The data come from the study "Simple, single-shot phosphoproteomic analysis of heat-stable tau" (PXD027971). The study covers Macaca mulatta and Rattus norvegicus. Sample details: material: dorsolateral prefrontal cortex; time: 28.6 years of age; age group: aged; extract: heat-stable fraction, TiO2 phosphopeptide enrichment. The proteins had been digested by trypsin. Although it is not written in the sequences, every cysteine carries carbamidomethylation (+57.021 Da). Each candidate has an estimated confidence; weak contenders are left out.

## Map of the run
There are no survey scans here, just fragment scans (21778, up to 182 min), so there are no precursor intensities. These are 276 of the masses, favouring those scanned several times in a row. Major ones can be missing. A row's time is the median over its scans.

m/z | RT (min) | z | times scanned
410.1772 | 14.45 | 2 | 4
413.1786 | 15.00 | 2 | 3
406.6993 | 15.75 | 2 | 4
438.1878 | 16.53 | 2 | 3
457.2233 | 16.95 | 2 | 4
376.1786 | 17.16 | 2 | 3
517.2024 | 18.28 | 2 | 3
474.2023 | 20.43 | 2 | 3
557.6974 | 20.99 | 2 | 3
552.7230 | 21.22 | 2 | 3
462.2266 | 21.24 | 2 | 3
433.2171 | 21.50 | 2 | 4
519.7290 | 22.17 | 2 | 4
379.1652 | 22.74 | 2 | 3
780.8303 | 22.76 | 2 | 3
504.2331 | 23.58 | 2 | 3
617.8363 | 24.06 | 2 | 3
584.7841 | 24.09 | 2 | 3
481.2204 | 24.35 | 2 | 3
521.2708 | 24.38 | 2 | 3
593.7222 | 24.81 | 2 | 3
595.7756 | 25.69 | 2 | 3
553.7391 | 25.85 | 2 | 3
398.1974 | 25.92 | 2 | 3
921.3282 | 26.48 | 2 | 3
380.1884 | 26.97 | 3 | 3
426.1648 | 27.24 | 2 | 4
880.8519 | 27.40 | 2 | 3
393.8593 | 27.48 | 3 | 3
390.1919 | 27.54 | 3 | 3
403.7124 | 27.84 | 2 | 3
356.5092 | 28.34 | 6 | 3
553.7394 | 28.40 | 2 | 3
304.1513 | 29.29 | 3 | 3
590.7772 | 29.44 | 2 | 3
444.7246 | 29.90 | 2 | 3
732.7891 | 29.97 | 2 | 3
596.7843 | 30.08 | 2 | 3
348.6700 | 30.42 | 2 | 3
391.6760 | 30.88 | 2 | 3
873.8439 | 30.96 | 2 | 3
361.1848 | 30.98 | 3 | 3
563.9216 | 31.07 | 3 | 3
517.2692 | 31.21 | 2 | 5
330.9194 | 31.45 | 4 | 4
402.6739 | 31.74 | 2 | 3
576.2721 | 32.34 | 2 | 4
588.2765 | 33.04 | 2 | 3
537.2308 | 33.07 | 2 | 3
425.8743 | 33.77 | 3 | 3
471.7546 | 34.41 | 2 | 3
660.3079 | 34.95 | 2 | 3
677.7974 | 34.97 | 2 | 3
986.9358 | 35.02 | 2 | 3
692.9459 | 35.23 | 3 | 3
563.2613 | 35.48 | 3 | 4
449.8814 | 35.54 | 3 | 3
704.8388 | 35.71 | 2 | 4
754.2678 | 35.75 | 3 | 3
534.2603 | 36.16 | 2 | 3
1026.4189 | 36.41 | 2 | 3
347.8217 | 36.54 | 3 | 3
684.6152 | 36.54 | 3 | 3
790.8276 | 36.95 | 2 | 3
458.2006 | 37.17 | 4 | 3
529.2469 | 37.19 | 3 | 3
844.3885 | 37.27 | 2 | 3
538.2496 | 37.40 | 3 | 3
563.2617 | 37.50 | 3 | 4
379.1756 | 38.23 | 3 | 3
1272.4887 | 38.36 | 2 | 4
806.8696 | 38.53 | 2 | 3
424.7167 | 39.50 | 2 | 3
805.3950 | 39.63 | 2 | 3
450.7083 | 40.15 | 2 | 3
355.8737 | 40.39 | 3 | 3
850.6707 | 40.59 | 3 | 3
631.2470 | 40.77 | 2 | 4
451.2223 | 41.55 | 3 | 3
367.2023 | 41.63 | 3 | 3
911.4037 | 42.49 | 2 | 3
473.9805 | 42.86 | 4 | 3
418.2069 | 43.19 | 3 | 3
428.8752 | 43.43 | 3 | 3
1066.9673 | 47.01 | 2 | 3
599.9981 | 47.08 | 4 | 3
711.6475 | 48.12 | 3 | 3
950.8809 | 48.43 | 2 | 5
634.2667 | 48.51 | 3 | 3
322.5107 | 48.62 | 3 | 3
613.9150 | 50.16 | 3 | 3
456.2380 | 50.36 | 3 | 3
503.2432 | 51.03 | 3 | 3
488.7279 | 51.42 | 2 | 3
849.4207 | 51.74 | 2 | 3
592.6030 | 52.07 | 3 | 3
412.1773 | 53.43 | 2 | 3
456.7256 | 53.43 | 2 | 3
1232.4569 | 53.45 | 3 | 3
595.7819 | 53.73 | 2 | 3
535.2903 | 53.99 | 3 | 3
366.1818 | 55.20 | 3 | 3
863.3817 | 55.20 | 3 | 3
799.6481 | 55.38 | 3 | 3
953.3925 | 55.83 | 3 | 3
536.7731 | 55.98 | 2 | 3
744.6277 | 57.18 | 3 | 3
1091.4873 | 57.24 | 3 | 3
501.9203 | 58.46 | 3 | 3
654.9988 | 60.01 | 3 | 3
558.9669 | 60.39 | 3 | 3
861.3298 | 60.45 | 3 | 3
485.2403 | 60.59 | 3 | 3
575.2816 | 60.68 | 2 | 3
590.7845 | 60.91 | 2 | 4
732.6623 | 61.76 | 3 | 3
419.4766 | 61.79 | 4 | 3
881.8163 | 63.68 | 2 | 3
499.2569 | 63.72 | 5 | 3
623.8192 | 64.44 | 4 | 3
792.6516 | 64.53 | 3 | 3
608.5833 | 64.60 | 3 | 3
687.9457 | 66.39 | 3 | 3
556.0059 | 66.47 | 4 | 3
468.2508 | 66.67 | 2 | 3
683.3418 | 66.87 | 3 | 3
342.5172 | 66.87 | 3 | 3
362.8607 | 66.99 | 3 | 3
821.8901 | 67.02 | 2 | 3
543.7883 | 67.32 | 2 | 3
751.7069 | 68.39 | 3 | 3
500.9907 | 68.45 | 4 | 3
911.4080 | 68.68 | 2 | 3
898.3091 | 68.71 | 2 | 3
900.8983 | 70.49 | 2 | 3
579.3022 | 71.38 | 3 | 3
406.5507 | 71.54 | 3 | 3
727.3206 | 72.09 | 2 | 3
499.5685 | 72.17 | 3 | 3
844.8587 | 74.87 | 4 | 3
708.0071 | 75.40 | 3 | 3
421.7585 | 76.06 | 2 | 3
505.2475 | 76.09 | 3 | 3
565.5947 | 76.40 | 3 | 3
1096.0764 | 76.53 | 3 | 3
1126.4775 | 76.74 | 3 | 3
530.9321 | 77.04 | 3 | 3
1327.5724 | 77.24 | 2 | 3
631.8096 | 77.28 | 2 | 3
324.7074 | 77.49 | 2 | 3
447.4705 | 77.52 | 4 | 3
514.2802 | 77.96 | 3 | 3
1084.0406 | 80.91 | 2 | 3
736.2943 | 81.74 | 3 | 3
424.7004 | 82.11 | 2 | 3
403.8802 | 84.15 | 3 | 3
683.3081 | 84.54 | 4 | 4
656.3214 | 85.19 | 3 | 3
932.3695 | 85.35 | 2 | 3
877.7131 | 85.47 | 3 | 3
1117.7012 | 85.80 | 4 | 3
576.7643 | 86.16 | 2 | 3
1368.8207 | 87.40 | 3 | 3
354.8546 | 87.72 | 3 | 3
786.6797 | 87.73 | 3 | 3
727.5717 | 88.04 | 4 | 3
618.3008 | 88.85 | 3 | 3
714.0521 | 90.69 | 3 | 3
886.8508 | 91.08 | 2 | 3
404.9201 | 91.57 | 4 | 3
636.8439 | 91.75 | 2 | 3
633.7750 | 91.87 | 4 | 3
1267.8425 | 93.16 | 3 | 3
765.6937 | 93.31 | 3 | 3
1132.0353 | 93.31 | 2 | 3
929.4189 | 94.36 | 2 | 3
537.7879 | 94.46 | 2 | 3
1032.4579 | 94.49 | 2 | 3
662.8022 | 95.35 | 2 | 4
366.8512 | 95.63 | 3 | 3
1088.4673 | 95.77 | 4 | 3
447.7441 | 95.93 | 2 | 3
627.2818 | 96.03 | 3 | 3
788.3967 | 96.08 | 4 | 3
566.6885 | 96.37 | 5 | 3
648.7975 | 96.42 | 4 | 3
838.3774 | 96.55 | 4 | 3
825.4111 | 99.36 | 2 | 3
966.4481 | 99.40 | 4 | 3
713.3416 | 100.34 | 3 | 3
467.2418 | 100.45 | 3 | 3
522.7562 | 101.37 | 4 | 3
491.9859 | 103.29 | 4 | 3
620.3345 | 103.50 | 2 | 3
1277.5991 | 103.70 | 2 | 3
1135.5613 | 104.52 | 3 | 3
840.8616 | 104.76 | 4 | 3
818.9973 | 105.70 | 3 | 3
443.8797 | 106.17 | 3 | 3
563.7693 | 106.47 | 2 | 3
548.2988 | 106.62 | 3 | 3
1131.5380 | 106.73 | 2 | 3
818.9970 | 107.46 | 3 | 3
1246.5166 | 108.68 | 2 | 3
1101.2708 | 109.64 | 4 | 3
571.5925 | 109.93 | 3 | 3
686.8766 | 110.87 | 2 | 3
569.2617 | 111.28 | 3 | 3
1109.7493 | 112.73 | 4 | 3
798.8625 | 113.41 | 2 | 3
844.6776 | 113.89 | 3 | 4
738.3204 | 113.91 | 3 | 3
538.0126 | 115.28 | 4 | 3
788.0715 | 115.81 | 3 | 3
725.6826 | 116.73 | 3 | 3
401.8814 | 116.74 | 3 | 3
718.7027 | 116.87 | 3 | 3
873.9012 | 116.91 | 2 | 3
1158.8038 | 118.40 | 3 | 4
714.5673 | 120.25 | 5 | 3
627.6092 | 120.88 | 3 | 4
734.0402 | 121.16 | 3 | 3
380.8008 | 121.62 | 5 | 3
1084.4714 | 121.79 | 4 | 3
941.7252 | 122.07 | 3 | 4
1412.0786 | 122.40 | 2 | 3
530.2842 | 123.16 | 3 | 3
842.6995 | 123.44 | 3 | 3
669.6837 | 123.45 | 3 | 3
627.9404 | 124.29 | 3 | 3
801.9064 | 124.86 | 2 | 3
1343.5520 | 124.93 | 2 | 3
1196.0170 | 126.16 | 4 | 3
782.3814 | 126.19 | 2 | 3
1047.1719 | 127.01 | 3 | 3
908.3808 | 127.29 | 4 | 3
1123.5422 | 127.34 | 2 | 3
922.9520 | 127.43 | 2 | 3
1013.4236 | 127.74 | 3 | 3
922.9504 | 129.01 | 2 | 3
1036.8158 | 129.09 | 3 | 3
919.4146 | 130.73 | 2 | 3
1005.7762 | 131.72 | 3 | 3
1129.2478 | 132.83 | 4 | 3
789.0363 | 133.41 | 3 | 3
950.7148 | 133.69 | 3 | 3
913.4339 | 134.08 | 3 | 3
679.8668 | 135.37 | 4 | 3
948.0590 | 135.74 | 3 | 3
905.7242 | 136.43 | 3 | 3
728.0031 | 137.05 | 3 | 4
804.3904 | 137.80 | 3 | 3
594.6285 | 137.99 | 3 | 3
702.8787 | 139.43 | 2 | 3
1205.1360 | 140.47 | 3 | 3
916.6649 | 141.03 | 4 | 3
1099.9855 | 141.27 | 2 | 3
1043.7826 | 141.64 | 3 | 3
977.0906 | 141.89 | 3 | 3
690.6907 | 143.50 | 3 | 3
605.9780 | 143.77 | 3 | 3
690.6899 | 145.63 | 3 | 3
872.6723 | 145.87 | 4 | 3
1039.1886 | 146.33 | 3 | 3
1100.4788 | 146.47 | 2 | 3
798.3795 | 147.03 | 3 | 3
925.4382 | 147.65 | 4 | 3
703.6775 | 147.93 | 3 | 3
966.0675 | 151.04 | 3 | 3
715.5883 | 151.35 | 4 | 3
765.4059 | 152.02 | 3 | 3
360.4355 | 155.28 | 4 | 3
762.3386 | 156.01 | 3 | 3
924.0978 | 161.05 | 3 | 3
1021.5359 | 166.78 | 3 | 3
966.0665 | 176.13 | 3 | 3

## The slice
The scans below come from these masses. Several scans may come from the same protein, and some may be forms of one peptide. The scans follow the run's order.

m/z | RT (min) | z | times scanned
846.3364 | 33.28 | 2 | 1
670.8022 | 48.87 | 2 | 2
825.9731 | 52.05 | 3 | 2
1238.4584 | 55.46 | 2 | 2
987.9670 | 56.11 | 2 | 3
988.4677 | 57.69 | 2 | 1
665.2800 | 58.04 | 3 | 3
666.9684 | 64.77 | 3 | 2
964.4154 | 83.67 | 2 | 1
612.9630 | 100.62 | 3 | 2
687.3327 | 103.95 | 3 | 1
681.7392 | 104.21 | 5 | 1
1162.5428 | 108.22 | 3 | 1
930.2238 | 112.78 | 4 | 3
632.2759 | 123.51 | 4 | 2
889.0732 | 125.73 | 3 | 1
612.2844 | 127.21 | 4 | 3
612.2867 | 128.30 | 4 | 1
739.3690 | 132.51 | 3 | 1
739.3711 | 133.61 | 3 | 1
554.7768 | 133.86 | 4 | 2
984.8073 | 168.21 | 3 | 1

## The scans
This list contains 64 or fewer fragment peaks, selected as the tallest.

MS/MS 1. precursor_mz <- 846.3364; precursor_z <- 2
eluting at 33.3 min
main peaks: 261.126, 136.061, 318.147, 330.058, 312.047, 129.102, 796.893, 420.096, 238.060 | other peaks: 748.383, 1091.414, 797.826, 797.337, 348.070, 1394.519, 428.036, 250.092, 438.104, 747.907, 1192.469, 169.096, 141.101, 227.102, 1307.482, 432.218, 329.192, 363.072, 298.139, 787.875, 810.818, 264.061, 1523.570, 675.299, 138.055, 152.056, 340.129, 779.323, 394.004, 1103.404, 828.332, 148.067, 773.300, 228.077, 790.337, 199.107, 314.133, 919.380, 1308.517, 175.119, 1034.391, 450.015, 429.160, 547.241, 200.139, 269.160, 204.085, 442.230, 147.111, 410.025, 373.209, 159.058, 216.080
Top candidate: APESDTGDEDQDQER
Estimated probability: 99%
Fragment ions: 1091.414 (y9), 1394.519 (y12), 1192.469 (y10), 169.096 (b2), 141.101 (a2), 1307.482 (y11), 432.218 (y3), 298.139 (b3), 810.818 (y14²⁺), 1523.570 (y13), 675.299 (y5), 773.300 (b8), 790.337 (y6), 919.380 (y7), 175.119 (y1), 1034.391 (y8), 547.241 (y4)

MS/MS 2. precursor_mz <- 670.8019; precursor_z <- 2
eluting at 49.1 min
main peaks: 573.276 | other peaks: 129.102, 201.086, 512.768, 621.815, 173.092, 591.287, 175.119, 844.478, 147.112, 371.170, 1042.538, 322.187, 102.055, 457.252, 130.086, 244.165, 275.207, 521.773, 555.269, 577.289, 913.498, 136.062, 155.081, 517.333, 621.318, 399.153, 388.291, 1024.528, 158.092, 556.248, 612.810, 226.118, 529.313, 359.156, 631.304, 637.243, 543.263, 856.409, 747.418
Top candidate: AEES[Phospho]PTEELKK
Estimated probability: 99%
Fragment ions: 129.102 (y1-H2O), 201.086 (b2), 621.815 (prec-H3PO4²⁺), 173.092 (a2), 844.478 (y7), 147.112 (y1), 1042.538 (y9-H3PO4), 102.055 (imm E), 457.252 (y8-H3PO4²⁺), 130.086 (y1-NH3), 275.207 (y2), 521.773 (y9-H3PO4²⁺), 913.498 (y8-H3PO4), 517.333 (y4), 399.153 (b4-H3PO4), 388.291 (y3), 747.418 (y6)

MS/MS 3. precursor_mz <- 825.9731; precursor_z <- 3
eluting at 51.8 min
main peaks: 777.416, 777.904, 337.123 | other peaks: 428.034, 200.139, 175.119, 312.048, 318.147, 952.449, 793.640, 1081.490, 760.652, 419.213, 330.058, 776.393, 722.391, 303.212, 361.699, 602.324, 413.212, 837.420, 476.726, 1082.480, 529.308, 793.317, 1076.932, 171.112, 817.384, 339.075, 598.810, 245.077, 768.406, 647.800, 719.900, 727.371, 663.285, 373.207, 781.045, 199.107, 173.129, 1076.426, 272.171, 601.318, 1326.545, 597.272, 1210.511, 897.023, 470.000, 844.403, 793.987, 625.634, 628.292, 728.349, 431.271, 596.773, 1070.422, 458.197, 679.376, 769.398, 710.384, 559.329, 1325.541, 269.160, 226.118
Top candidate: KSLDS[Phospho]DES[Phospho]EDEEDDYQQKR
Estimated probability: 75%
Alternative assignments: KS[Phospho]LDSDES[Phospho]EDEEDDYQQKR (20%)
Same sequence; the site is what is uncertain.
Fragment ions (top candidate): 175.119 (y1), 952.449 (y7), 1081.490 (y8), 419.213 (y6²⁺), 722.391 (y5), 303.212 (y2), 361.699 (y5²⁺), 837.420 (y6), 476.726 (y7²⁺), 793.317 (prec-H3PO4³⁺), 663.285 (y10²⁺), 199.107 (b2-NH3), 1326.545 (y10 13C), 628.292 (b6-H3PO4), 431.271 (y3), 559.329 (y4), 1325.541 (y10)

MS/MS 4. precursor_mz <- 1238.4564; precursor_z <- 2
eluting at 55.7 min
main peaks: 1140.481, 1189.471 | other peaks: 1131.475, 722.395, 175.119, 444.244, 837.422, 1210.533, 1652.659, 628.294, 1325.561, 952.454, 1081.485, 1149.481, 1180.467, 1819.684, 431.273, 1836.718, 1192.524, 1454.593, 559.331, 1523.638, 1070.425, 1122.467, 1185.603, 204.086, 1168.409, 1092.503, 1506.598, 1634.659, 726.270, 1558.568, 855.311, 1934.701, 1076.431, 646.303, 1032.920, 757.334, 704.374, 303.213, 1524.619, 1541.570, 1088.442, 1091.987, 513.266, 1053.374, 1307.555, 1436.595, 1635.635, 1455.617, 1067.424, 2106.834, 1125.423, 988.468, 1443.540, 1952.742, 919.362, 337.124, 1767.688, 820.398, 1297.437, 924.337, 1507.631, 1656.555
Top candidate: KSLDS[Phospho]DES[Phospho]EDEEDDYQQKR
Estimated probability: 99%
Fragment ions: 1189.471 (prec-H3PO4²⁺), 722.395 (y5), 175.119 (y1), 444.244 (b4), 837.422 (y6), 1210.533 (y9), 1652.659 (y13-H3PO4), 628.294 (b6-H3PO4), 1325.561 (y10), 952.454 (y7), 1081.485 (y8), 431.273 (y3), 1192.524 (y9-H2O), 1454.593 (y11), 559.331 (y4), 1168.409 (b10-H3PO4), 726.270 (b6), 855.311 (b7), 1934.701 (y15-H3PO4), 757.334 (b7-H3PO4), 303.213 (y2), 513.266 (b5-H3PO4), 1053.374 (b9-H3PO4), 1307.555 (y10-H2O), 1436.595 (y11-H2O), 1125.423 (y18-H3PO4²⁺), 1767.688 (y14-H3PO4), 820.398 (y6-NH3), 1297.437 (b11-H3PO4), 924.337 (b8-H3PO4), 1656.555 (b14-H3PO4)

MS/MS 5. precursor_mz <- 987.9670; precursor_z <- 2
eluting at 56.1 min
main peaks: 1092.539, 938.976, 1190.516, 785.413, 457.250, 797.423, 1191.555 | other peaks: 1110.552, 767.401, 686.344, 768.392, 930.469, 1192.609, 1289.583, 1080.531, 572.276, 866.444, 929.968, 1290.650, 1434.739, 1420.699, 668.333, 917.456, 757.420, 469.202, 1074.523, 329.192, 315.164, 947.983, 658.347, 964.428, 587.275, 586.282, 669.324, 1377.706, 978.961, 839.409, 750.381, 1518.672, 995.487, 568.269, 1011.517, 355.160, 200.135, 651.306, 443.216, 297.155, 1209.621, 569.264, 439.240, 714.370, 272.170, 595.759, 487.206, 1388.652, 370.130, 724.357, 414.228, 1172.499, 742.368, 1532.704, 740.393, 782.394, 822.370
Top candidate: AKDQGSVVPES[Phospho]PKDQGPR
Estimated probability: 99%
Fragment ions: 1092.539 (y10-H3PO4), 938.976 (prec-H3PO4²⁺), 1190.516 (y10), 785.413 (b8), 457.250 (y4), 797.423 (y7), 767.401 (b8-H2O), 686.344 (b7), 768.392 (b8-NH3), 1289.583 (y11), 1080.531 (b11-H3PO4), 572.276 (y5), 866.444 (y8-H3PO4), 1434.739 (y14-H3PO4), 1420.699 (b14-H3PO4), 668.333 (b7-H2O), 757.420 (a8), 329.192 (y3), 315.164 (b3), 658.347 (a7), 964.428 (y8), 587.275 (b6), 669.324 (b7-NH3), 1377.706 (y13-H3PO4), 978.961 (prec-H2O²⁺), 839.409 (y16-H3PO4²⁺), 1518.672 (b14), 995.487 (y9-H3PO4), 297.155 (b3-H2O), 569.264 (b6-H2O), 439.240 (y4-H2O), 272.170 (y2), 595.759 (y10²⁺), 1388.652 (y12), 1172.499 (y10-H2O), 1532.704 (y14), 822.370 (y15-NH3²⁺)

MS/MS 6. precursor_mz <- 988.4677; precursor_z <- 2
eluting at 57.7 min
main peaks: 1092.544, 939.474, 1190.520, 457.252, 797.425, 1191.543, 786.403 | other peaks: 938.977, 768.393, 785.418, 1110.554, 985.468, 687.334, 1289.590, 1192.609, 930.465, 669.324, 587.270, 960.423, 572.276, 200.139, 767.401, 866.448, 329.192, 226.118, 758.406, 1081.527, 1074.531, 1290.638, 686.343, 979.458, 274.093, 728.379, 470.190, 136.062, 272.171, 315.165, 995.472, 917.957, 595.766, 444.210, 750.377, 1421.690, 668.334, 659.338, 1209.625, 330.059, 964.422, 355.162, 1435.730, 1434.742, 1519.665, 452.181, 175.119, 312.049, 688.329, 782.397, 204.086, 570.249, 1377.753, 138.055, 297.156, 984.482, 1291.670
Top candidate: unknown

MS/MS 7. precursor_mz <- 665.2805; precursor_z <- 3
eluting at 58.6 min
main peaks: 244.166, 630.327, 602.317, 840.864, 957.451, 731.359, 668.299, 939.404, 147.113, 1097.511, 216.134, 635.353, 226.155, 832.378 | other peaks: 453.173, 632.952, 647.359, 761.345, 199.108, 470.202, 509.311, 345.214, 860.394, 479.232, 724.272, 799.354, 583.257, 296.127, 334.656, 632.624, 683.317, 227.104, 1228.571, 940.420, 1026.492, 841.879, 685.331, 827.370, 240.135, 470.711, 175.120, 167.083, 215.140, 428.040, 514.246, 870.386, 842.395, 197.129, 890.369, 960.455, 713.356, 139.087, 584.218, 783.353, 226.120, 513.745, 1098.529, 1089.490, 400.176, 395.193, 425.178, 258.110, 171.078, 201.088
Top candidate: SKDEAHMAS[Phospho]PEEGAETPK
Estimated probability: 99%
Fragment ions: 244.166 (y2), 602.317 (y6), 840.864 (y16-H3PO4²⁺), 957.451 (y9), 731.359 (y7), 668.299 (b6), 939.404 (b9-H3PO4), 147.113 (y1), 1097.511 (y11-H3PO4), 216.134 (b2), 226.155 (y2-H2O), 453.173 (internal DEAH), 199.108 (b2-NH3), 470.202 (b9-H3PO4²⁺), 345.214 (y3), 860.394 (y8), 479.232 (y9²⁺), 799.354 (b7), 583.257 (b11-H3PO4²⁺), 334.656 (b6²⁺), 632.624 (prec-H3PO4³⁺), 683.317 (y13-H3PO4²⁺), 227.104 (internal PE), 1228.571 (y12-H3PO4), 940.420 (y9-NH3), 1026.492 (y10-H3PO4), 470.711 (y9-NH3²⁺), 514.246 (y10-H3PO4²⁺ 13C), 870.386 (b8), 842.395 (y8-H2O), 713.356 (y7-H2O), 783.353 (y15-H3PO4²⁺), 513.745 (y10-H3PO4²⁺), 400.176 (b7²⁺), 258.110 (internal EGA), 201.088 (internal EA)

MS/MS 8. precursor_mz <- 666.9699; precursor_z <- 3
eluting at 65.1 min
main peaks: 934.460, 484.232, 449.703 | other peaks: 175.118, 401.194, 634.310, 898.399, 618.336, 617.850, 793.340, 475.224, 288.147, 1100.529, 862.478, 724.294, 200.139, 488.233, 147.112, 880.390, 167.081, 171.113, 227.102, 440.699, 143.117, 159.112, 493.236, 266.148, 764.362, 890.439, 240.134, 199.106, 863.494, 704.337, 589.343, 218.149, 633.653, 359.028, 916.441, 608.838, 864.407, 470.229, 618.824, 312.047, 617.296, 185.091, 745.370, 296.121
Top candidate: AVVYRETDPS[Phospho]PEERDR
Estimated probability: 90%
Fragment ions: 934.460 (b8), 484.232 (y8-H3PO4²⁺), 175.118 (y1), 401.194 (y6²⁺), 634.310 (prec-H3PO4³⁺), 288.147 (y4²⁺), 1100.529 (b10-H3PO4), 171.113 (b2), 227.102 (internal PE), 143.117 (a2), 199.106 (internal PE-CO), 704.337 (y5), 589.343 (b5), 916.441 (b8-H2O)

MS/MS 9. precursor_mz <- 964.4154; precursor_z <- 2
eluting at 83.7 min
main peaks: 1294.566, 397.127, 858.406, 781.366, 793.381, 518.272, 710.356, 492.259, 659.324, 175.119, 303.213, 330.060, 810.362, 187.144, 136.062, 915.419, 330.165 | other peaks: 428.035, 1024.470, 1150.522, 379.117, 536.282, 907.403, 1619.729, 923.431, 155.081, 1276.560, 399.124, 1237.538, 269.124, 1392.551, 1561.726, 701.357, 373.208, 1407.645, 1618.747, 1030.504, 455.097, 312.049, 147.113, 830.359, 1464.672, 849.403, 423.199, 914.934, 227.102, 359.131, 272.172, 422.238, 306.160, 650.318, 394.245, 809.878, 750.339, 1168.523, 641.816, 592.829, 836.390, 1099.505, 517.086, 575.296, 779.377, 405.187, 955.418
Top candidate: GGPGPGLGS[Phospho]GSTSGTADSVMR
Estimated probability: 85%
Alternative assignments: GGPGPGLGSGS[Phospho]TSGTADSVMR (15%)
Same sequence; the site is what is uncertain.
Fragment ions (top candidate): 1294.566 (y14-H3PO4), 858.406 (y19-H3PO4²⁺), 781.366 (y17-H3PO4²⁺), 518.272 (b7-H2O), 492.259 (y4), 175.119 (y1), 915.419 (prec-H3PO4²⁺), 1024.470 (y10), 1150.522 (y12-H2O), 536.282 (b7), 907.403 (y19²⁺), 923.431 (y9), 155.081 (internal GP), 1237.538 (y13-H3PO4), 269.124 (b4), 1392.551 (y14), 1561.726 (y17-H3PO4), 1407.645 (y15-H3PO4), 1618.747 (y18-H3PO4), 830.359 (y17²⁺), 1464.672 (y16-H3PO4), 423.199 (b6), 422.238 (internal PGPGL), 306.160 (y2), 809.878 (y18-H3PO4²⁺), 1168.523 (y12), 836.390 (y8), 575.296 (b8-H2O), 779.377 (y7), 405.187 (b6-H2O), 955.418 (prec-H2O²⁺)

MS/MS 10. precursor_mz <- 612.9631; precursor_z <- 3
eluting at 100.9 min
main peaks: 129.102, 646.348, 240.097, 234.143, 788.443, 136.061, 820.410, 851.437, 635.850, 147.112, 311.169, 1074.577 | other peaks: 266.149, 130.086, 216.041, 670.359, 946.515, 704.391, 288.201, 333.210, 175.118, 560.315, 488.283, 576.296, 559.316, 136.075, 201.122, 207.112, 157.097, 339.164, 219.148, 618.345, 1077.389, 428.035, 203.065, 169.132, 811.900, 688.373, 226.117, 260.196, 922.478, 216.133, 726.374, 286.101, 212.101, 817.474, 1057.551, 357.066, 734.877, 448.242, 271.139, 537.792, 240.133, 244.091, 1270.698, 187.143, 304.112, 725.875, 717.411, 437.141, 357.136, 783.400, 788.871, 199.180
Top candidate: VGNES[Phospho]PVQELKQDVSK
Estimated probability: 99%
Fragment ions: 129.102 (a2), 234.143 (y2), 820.410 (y15-H3PO4²⁺), 635.850 (y11²⁺), 147.112 (y1), 1074.577 (y9), 130.086 (y1-NH3), 670.359 (y12-H3PO4²⁺), 946.515 (y8), 704.391 (y6), 333.210 (y3), 576.296 (y5), 157.097 (b2), 216.133 (y2-H2O), 817.474 (y7), 1057.551 (y9-NH3), 734.877 (y13-H3PO4²⁺), 448.242 (y4), 271.139 (b3), 537.792 (y9²⁺), 244.091 (internal NE), 1270.698 (y11)

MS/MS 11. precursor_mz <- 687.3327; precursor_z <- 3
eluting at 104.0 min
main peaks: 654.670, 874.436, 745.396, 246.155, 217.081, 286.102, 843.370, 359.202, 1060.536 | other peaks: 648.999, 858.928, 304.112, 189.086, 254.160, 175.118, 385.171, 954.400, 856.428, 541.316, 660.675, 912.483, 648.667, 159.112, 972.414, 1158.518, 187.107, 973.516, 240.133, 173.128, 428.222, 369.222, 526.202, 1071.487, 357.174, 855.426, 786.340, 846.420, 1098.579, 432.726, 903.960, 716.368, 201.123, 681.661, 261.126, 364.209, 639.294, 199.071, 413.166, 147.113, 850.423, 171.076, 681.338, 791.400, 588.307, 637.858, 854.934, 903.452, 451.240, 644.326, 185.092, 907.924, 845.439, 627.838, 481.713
Top candidate: RPQS[Phospho]QERWPVQAAAEAR
Estimated probability: 99%
Fragment ions: 654.670 (prec-H3PO4³⁺), 246.155 (y2), 858.928 (b15-H3PO4²⁺), 254.160 (b2), 175.118 (y1), 912.483 (y9), 428.222 (y4-H2O), 1098.579 (y10), 432.726 (b7-H3PO4²⁺), 903.960 (y16-H3PO4²⁺ 13C), 716.368 (y7), 681.661 (prec-NH3³⁺), 364.209 (b3-H2O), 588.307 (y6), 854.934 (y15-H3PO4²⁺), 903.452 (y16-H3PO4²⁺), 451.240 (b4-H3PO4), 907.924 (b15²⁺), 627.838 (y11²⁺), 481.713 (b7²⁺)

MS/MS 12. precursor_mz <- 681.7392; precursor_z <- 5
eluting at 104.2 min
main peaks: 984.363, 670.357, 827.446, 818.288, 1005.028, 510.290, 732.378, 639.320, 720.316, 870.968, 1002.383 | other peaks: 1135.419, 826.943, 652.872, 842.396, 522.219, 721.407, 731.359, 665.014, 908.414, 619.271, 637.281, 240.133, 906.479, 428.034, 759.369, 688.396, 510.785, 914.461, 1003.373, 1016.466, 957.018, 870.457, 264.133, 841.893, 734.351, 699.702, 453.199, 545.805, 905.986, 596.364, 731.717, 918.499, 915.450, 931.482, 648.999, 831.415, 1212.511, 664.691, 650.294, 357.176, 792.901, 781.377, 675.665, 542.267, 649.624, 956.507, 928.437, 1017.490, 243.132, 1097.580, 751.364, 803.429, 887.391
Top candidate: TPS[Phospho]PPEEPSPLPSPTASPNHTLAPASPAPARPR
Estimated probability: 50%
Alternative assignments: T[Phospho]PSPPEEPSPLPSPTASPNHTLAPASPAPARPR (35%); another sequence or form (15%)
Same sequence; the site is what is uncertain.
Fragment ions (top candidate): 984.363 (b9-H2O), 670.357 (y20³⁺), 818.288 (b7), 1005.028 (y20²⁺), 510.290 (y10²⁺), 720.316 (b7-H3PO4), 1002.383 (b9), 826.943 (y16²⁺), 652.872 (y13²⁺), 721.407 (y14²⁺), 637.281 (internal PPEEPS), 240.133 (internal APA), 957.018 (y19²⁺ 13C), 870.457 (y17²⁺), 453.199 (internal PPEE), 545.805 (y11²⁺), 905.986 (y18²⁺), 596.364 (y5), 731.717 (y22³⁺), 1212.511 (b11), 357.176 (internal SPTA), 956.507 (y19²⁺)

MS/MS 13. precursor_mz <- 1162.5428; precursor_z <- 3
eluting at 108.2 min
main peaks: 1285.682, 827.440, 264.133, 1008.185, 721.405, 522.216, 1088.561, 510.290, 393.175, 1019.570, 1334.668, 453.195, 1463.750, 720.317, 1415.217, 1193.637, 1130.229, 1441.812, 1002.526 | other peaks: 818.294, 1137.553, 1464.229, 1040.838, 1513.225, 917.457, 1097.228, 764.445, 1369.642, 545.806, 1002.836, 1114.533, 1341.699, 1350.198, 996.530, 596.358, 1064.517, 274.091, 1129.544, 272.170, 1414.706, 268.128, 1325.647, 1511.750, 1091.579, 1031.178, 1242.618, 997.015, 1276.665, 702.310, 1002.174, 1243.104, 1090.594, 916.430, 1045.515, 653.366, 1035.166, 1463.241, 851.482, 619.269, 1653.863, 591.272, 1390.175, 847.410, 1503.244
Top candidate: T[Phospho]PSPPEEPSPLPS[Phospho]PTASPN[Deamidated]HTLAPASPAPARPR
Estimated probability: 90%
Fragment ions: 1285.682 (y26-H3PO4²⁺), 827.440 (y16²⁺), 721.405 (y14²⁺), 1088.561 (y22-H3PO4²⁺), 510.290 (y10²⁺), 1019.570 (y10), 1334.668 (y26²⁺), 453.195 (internal PPEE), 1463.750 (y29-H3PO4²⁺ 13C), 720.317 (b7-H3PO4), 1415.217 (y28-H3PO4²⁺ 13C), 1193.637 (y24-H3PO4²⁺), 1441.812 (y14), 818.294 (b7), 1137.553 (y22²⁺), 1040.838 (y30³⁺), 764.445 (y7), 545.806 (y11²⁺), 1114.533 (b11-H3PO4), 1350.198 (y27-H3PO4²⁺), 996.530 (y20-H2O²⁺), 596.358 (y5), 272.170 (y2), 1414.706 (y28-H3PO4²⁺), 268.128 (b3-H3PO4), 1325.647 (y26-H2O²⁺), 1511.750 (y30-H3PO4²⁺), 1242.618 (y24²⁺), 997.015 (y20-NH3²⁺), 1090.594 (y11), 1463.241 (y29-H3PO4²⁺), 851.482 (y8), 1653.863 (y16), 591.272 (b6-H3PO4), 1390.175 (y27-H2O²⁺), 1503.244 (y29-H2O²⁺)

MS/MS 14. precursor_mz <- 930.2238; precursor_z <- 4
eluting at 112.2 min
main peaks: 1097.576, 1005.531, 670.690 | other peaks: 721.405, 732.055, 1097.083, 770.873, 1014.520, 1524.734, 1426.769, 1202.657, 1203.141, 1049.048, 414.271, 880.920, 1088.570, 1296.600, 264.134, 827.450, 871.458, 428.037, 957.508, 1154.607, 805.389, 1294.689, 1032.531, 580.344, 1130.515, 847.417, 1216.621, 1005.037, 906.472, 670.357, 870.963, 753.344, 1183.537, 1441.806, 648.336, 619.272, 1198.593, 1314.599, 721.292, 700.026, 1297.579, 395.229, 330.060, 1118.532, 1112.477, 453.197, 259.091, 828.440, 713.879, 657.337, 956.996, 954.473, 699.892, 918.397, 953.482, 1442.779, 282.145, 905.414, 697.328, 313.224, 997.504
Relative to scan 13, the neutral mass is about 232.26 Da heavier. Recurring here: that scan's y14, y14²⁺ and y16²⁺.
Top candidate: IAKTPS[Phospho]PPEEPSPLPSPTASPN[Deamidated]HTLAPASPAPARPR
Estimated probability: 90%
Fragment ions: 1097.576 (y22²⁺), 1005.531 (y20²⁺), 670.690 (y20³⁺), 721.405 (y14²⁺), 732.055 (y22³⁺), 1524.734 (b14), 1426.769 (b14-H3PO4), 1202.657 (y24²⁺), 1049.048 (y21²⁺), 414.271 (b4), 1088.570 (y22-H2O²⁺), 1296.600 (b12-H2O), 264.134 (internal PSP-H2O), 827.450 (y16²⁺), 871.458 (y17²⁺ 13C), 805.389 (b23³⁺), 1294.689 (y26²⁺), 1032.531 (b10-H3PO4), 580.344 (b6-H3PO4), 1130.515 (b10), 1216.621 (b12-H3PO4), 906.472 (y18²⁺), 870.963 (y17²⁺), 1441.806 (y14), 1314.599 (b12), 1297.579 (b12-NH3), 395.229 (internal PSPL), 453.197 (internal PPEE), 259.091 (internal EE), 713.879 (b14-H3PO4²⁺), 657.337 (b13-H3PO4²⁺), 956.996 (y19²⁺), 282.145 (internal PSP), 697.328 (b13-H2O²⁺), 313.224 (b3)

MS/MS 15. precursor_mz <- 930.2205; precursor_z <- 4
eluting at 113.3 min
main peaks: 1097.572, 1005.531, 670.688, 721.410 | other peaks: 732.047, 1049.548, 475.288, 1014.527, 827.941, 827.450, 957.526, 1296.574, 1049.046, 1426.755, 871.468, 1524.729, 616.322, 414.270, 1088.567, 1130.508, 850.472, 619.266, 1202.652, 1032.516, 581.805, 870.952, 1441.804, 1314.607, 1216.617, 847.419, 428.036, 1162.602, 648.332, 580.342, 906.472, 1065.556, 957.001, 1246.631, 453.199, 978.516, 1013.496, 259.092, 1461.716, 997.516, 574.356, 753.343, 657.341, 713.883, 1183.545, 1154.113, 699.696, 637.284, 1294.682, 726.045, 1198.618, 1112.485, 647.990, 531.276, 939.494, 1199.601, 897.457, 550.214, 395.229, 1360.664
Same precursor as scan 14. The peaks in common include scan 14's y19²⁺, y20²⁺, y20³⁺, y21²⁺, y22²⁺, y22³⁺, y24²⁺ and y26²⁺.
Top candidate: IAKTPS[Phospho]PPEEPSPLPSPTASPN[Deamidated]HTLAPASPAPARPR
Estimated probability: 90%
Fragment ions: 1097.572 (y22²⁺), 1005.531 (y20²⁺), 670.688 (y20³⁺), 721.410 (y14²⁺), 732.047 (y22³⁺), 1049.548 (y21²⁺ 13C), 827.450 (y16²⁺), 1296.574 (b12-H2O), 1049.046 (y21²⁺), 1426.755 (b14-H3PO4), 1524.729 (b14), 414.270 (b4), 1088.567 (y22-H2O²⁺), 1130.508 (b10), 1202.652 (y24²⁺), 1032.516 (b10-H3PO4), 870.952 (y17²⁺), 1441.804 (y14), 1314.607 (b12), 1216.617 (b12-H3PO4), 580.342 (b6-H3PO4), 906.472 (y18²⁺), 957.001 (y19²⁺), 453.199 (internal PPEE), 259.092 (internal EE), 657.341 (b13-H3PO4²⁺), 713.883 (b14-H3PO4²⁺), 1154.113 (y23²⁺), 699.696 (y21³⁺), 637.284 (internal PPEEPS), 1294.682 (y26²⁺), 1112.485 (b10-H2O), 897.457 (y18-H2O²⁺), 395.229 (internal PSPL)

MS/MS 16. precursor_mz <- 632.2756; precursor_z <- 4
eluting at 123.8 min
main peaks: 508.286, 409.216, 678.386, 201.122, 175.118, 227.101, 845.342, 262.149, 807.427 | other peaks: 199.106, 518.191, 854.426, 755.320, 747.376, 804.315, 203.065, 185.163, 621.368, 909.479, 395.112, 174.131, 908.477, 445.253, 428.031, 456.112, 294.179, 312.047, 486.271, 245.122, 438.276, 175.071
Top candidate: SLPELDRDKS[Phospho]DS[Phospho]DTEGLVFSR
Estimated probability: 60%
Alternative assignments: S[Phospho]LPELDRDKS[Phospho]DSDTEGLVFSR (10%); S[Phospho]LPELDRDKSDS[Phospho]DTEGLVFSR (10%); another sequence or form (20%)
Same sequence; the site is what is uncertain.
Fragment ions (top candidate): 508.286 (y4), 409.216 (y3), 678.386 (y6), 201.122 (b2), 175.118 (y1), 227.101 (internal PE), 262.149 (y2), 807.427 (y7), 199.106 (internal PE-CO), 621.368 (y5), 909.479 (y8 13C), 908.477 (y8), 245.122 (y2-NH3)

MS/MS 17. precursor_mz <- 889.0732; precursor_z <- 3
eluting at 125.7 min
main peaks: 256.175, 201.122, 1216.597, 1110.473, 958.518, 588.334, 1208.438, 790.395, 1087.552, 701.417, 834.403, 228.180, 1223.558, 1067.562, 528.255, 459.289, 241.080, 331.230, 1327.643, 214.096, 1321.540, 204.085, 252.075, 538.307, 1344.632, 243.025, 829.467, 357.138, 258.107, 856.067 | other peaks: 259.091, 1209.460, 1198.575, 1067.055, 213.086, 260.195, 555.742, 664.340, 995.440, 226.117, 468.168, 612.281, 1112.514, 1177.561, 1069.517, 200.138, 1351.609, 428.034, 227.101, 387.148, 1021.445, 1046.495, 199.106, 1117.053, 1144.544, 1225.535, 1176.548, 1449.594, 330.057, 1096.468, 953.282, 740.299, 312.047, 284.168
Top candidate: RVPGQGS[Phospho]SEDDLQEEEQIEQAIK
Estimated probability: 60%
Alternative assignments: RVPGQGSS[Phospho]EDDLQEEEQIEQAIK (40%)
Same sequence; the site is what is uncertain.
Fragment ions (top candidate): 256.175 (b2), 1216.597 (y10), 1110.473 (b11-H3PO4), 958.518 (y8), 588.334 (y5), 1208.438 (b11), 1087.552 (y9), 701.417 (y6), 228.180 (a2), 1223.558 (b12-H3PO4), 459.289 (y4), 241.080 (internal EE-H2O), 331.230 (y3), 1327.643 (y11-NH3), 1321.540 (b12), 538.307 (b5), 1344.632 (y11), 829.467 (y7), 258.107 (internal QE), 259.091 (internal EE), 1198.575 (y10-H2O), 260.195 (y2), 555.742 (b11-H3PO4²⁺), 664.340 (b7-H3PO4), 995.440 (b10-H3PO4), 612.281 (b12-H3PO4²⁺), 1351.609 (b13-H3PO4), 387.148 (internal QEE), 1449.594 (b13)

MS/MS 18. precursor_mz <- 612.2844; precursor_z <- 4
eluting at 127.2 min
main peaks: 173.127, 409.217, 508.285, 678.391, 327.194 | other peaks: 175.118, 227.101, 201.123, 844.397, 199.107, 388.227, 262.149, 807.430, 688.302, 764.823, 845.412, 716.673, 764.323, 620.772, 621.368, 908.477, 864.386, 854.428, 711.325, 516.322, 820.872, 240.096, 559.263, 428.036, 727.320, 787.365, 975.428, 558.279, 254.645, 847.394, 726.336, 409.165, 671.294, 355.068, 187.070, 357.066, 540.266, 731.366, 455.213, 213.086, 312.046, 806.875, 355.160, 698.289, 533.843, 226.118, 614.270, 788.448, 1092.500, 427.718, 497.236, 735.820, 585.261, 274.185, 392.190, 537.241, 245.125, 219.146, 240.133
Top candidate: SLPELDRDKS[Phospho]DSDTEGLVFSR
Estimated probability: 50%
Alternative assignments: SLPELDRDKSDS[Phospho]DTEGLVFSR (45%)
Same sequence; the site is what is uncertain.
Fragment ions (top candidate): 173.127 (a2), 409.217 (y3), 508.285 (y4), 678.391 (y6), 175.118 (y1), 227.101 (internal PE), 201.123 (b2), 199.107 (internal PE-CO), 262.149 (y2), 807.430 (y7), 621.368 (y5), 908.477 (y8), 864.386 (b16-H3PO4²⁺), 254.645 (y4²⁺), 726.336 (internal PELDRD), 187.070 (internal EG), 455.213 (b8-NH3²⁺), 392.190 (y3-NH3), 245.125 (y2-NH3)

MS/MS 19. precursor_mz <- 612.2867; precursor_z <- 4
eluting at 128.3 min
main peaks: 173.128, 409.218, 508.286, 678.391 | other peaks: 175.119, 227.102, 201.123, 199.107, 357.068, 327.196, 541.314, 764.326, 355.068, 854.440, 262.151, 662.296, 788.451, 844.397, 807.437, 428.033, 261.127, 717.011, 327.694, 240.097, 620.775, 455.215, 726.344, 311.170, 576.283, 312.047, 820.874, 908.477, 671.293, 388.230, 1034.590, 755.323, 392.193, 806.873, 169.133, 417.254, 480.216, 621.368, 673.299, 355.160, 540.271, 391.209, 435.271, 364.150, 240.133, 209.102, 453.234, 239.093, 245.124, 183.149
Top candidate: SLPELDRDKS[Phospho]DSDTEGLVFSR
Estimated probability: 45%
Alternative assignments: SLPELDRDKSDS[Phospho]DTEGLVFSR (40%); S[Phospho]LPELDRDKSDSDTEGLVFSR (5%); another sequence or form (10%)
Same sequence; the site is what is uncertain.
Fragment ions (top candidate): 173.128 (a2), 409.218 (y3), 508.286 (y4), 678.391 (y6), 175.119 (y1), 227.102 (internal PE), 201.123 (b2), 199.107 (internal PE-CO), 262.151 (y2), 807.437 (y7), 455.215 (b8-NH3²⁺), 726.344 (internal PELDRD), 908.477 (y8), 392.193 (y3-NH3), 621.368 (y5), 391.209 (y3-H2O), 245.124 (y2-NH3)

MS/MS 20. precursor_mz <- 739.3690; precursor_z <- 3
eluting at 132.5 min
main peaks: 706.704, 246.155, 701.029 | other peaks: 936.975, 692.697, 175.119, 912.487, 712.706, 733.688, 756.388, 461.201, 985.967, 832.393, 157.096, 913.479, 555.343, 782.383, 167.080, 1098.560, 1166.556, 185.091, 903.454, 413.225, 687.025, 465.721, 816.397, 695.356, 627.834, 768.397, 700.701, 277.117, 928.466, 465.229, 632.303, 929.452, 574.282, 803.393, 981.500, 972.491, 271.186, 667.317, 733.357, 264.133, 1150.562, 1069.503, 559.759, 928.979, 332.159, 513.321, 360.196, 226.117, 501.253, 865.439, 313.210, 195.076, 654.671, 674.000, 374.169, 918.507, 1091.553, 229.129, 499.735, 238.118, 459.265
Against scan 11, this peptide measures about 156.11 Da heavier. The peaks in common include scan 11's y1, y2, y9, y10 and y11²⁺. Shifted by that mass, divided by the ion's charge: scan 11's b7²⁺ to 559.759 (b8²⁺ here), b15²⁺ to 985.967 (b16²⁺ here).
Top candidate: RRPQS[Phospho]QERWPVQAAAEAR
Estimated probability: 90%
Fragment ions: 706.704 (prec-H3PO4³⁺), 246.155 (y2), 936.975 (b16-H3PO4²⁺), 175.119 (y1), 912.487 (y9), 733.688 (prec-NH3³⁺), 756.388 (y13²⁺), 985.967 (b16²⁺), 1098.560 (y10), 903.454 (y16-H3PO4²⁺), 627.834 (y11²⁺), 981.500 (y17-H3PO4²⁺), 972.491 (b17-H3PO4²⁺), 733.357 (prec-H2O³⁺), 559.759 (b8²⁺), 226.117 (internal PQ), 313.210 (b2), 229.129 (y2-NH3)

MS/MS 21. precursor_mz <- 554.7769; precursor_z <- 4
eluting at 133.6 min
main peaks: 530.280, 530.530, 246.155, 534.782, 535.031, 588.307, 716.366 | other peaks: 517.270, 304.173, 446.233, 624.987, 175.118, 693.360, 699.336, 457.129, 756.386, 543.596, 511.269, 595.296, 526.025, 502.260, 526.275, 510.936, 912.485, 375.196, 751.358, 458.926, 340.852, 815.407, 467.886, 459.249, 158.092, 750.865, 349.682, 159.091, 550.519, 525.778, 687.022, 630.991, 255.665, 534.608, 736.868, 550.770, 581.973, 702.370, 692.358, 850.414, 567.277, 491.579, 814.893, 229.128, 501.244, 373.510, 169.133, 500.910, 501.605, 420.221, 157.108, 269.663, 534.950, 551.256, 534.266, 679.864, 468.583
The same neutral mass as scan 20, in a different charge state. Shared peaks include that scan's y1, y2, y9 and y13²⁺.
Top candidate: RRPQS[Phospho]QERWPVQAAAEAR
Estimated probability: 99%
Fragment ions: 530.280 (prec-H3PO4⁴⁺), 530.530 (prec-H3PO4⁴⁺ 13C), 246.155 (y2), 588.307 (y6), 716.366 (y7), 517.270 (y5), 304.173 (b5-H3PO4²⁺), 446.233 (y4), 175.118 (y1), 699.336 (y7-NH3), 756.386 (y13²⁺), 543.596 (b12³⁺), 912.485 (y9), 375.196 (y3), 467.886 (b10³⁺), 158.092 (y1-NH3), 750.865 (b11²⁺), 349.682 (y7-H2O²⁺), 159.091 (imm W), 550.519 (prec-NH3⁴⁺), 550.770 (prec-NH3⁴⁺ 13C), 692.358 (y12²⁺), 850.414 (b13²⁺), 567.277 (b13³⁺), 814.893 (b12²⁺), 229.128 (y2-NH3), 501.244 (b11³⁺ 13C), 373.510 (b8³⁺), 500.910 (b11³⁺), 157.108 (b2²⁺), 269.663 (b4²⁺)

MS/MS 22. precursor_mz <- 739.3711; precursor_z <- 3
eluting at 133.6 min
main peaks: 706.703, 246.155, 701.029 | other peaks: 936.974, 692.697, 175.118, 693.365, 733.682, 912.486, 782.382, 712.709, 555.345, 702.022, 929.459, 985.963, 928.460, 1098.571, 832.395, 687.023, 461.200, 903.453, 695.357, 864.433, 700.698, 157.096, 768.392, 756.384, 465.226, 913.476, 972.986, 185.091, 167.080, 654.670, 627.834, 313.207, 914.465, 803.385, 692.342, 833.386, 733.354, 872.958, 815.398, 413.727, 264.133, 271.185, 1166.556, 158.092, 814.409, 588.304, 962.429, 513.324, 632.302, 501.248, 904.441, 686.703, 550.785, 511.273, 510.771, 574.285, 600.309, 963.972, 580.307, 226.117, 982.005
Same precursor as scan 20. The peaks in common include that scan's b2, b16²⁺, y1, y2, y9, y10, y11²⁺ and y13²⁺.
Top candidate: RRPQS[Phospho]QERWPVQAAAEAR
Estimated probability: 90%
Fragment ions: 706.703 (prec-H3PO4³⁺), 246.155 (y2), 936.974 (b16-H3PO4²⁺), 175.118 (y1), 733.682 (prec-NH3³⁺), 912.486 (y9), 985.963 (b16²⁺), 1098.571 (y10), 903.453 (y16-H3PO4²⁺), 864.433 (b7-H3PO4), 756.384 (y13²⁺), 627.834 (y11²⁺), 313.207 (b2), 833.386 (b6), 733.354 (prec-H2O³⁺), 158.092 (y1-NH3), 588.304 (y6), 962.429 (b7), 511.273 (b8-H3PO4²⁺ 13C), 510.771 (b8-H3PO4²⁺), 226.117 (internal PQ)

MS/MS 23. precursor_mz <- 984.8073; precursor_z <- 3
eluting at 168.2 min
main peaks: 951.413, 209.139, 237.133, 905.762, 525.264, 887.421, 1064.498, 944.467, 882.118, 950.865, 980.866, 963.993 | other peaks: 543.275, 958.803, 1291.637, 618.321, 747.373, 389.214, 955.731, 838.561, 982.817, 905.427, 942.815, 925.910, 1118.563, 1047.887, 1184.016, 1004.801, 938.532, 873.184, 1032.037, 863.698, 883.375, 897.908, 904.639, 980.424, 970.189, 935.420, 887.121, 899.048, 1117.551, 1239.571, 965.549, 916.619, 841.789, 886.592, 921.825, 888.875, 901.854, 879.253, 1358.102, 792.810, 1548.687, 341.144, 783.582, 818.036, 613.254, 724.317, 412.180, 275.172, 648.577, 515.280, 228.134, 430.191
Top candidate: AGTEALPDGLS[Phospho]VEDILNLLGM[Oxidation]ESAANQK
Estimated probability: 90%
Fragment ions: 951.413 (y9), 525.264 (b6-H2O), 887.421 (y9-CH4SO), 1064.498 (y10), 543.275 (b6), 1291.637 (y12), 618.321 (y6), 747.373 (y7), 389.214 (y3), 1548.687 (b15), 341.144 (b4-H2O), 412.180 (b5-H2O), 275.172 (y2), 515.280 (a6), 430.191 (b5)

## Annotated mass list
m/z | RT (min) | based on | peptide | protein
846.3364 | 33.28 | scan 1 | APESDTGDEDQDQER | EPB41L1
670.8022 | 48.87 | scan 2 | AEES[Phospho]PTEELKK | EPB41L1
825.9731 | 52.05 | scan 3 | KSLDS[Phospho]DES[Phospho]EDEEDDYQQKR (site uncertain) | PDAP1
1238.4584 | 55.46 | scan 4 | KSLDS[Phospho]DES[Phospho]EDEEDDYQQKR | PDAP1
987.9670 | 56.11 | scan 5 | AKDQGSVVPES[Phospho]PKDQGPR | MAP6
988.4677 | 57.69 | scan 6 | unassigned | -
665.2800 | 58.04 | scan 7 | SKDEAHMAS[Phospho]PEEGAETPK | EPB41L1
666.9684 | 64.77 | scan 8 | AVVYRETDPS[Phospho]PEERDR | EPB41L1
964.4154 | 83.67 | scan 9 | GGPGPGLGS[Phospho]GSTSGTADSVMR (site uncertain) | MAP6
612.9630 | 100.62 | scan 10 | VGNES[Phospho]PVQELKQDVSK | WDR44
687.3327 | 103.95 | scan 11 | RPQS[Phospho]QERWPVQAAAEAR | MAP6
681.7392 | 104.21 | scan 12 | TPS[Phospho]PPEEPSPLPSPTASPNHTLAPASPAPARPR (site uncertain) | AMPH
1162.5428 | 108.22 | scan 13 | T[Phospho]PSPPEEPSPLPS[Phospho]PTASPN[Deamidated]HTLAPASPAPARPR | AMPH
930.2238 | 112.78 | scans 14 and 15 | IAKTPS[Phospho]PPEEPSPLPSPTASPN[Deamidated]HTLAPASPAPARPR | AMPH
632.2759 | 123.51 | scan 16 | SLPELDRDKS[Phospho]DS[Phospho]DTEGLVFSR (site uncertain) | EPB41L1
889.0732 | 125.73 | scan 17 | RVPGQGS[Phospho]SEDDLQEEEQIEQAIK (site uncertain) | SCG2
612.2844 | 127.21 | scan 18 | SLPELDRDKS[Phospho]DSDTEGLVFSR (site uncertain) | EPB41L1
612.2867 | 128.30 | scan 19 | SLPELDRDKS[Phospho]DSDTEGLVFSR (site uncertain) | EPB41L1
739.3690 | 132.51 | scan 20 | RRPQS[Phospho]QERWPVQAAAEAR | MAP6
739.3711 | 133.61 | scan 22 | RRPQS[Phospho]QERWPVQAAAEAR | MAP6
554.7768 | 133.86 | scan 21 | RRPQS[Phospho]QERWPVQAAAEAR | MAP6
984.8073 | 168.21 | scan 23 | AGTEALPDGLS[Phospho]VEDILNLLGM[Oxidation]ESAANQK | SCG2

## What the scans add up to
- Scans 1, 2, 7, 8, 16, 18 and 19: 5 peptides of Erythrocyte membrane protein band 4.1 like 1 (EPB41L1, F6UAX5). These scans cover residues 851-868, 923-933, 1290-1304, 1354-1374 and 1575-1590 of its 1595 residues.
- Scans 5, 9, 11, 20, 21 and 22: 4 peptides of Microtubule associated protein 6 (MAP6, A0A5F8AFI8). These scans cover residues 103-123, 197-214 and 549-566 of its 792 residues.
- Scans 12, 13, 14 and 15: 2 peptides of Amphiphysin (AMPH, F7GZS4). These scans cover residues 257-292 of its 694 residues.
- Scans 17 and 23: 2 peptides of Secretogranin-2 (SCG2, F6ZTY9). These scans cover residues 422-449 and 526-548 of its 617 residues.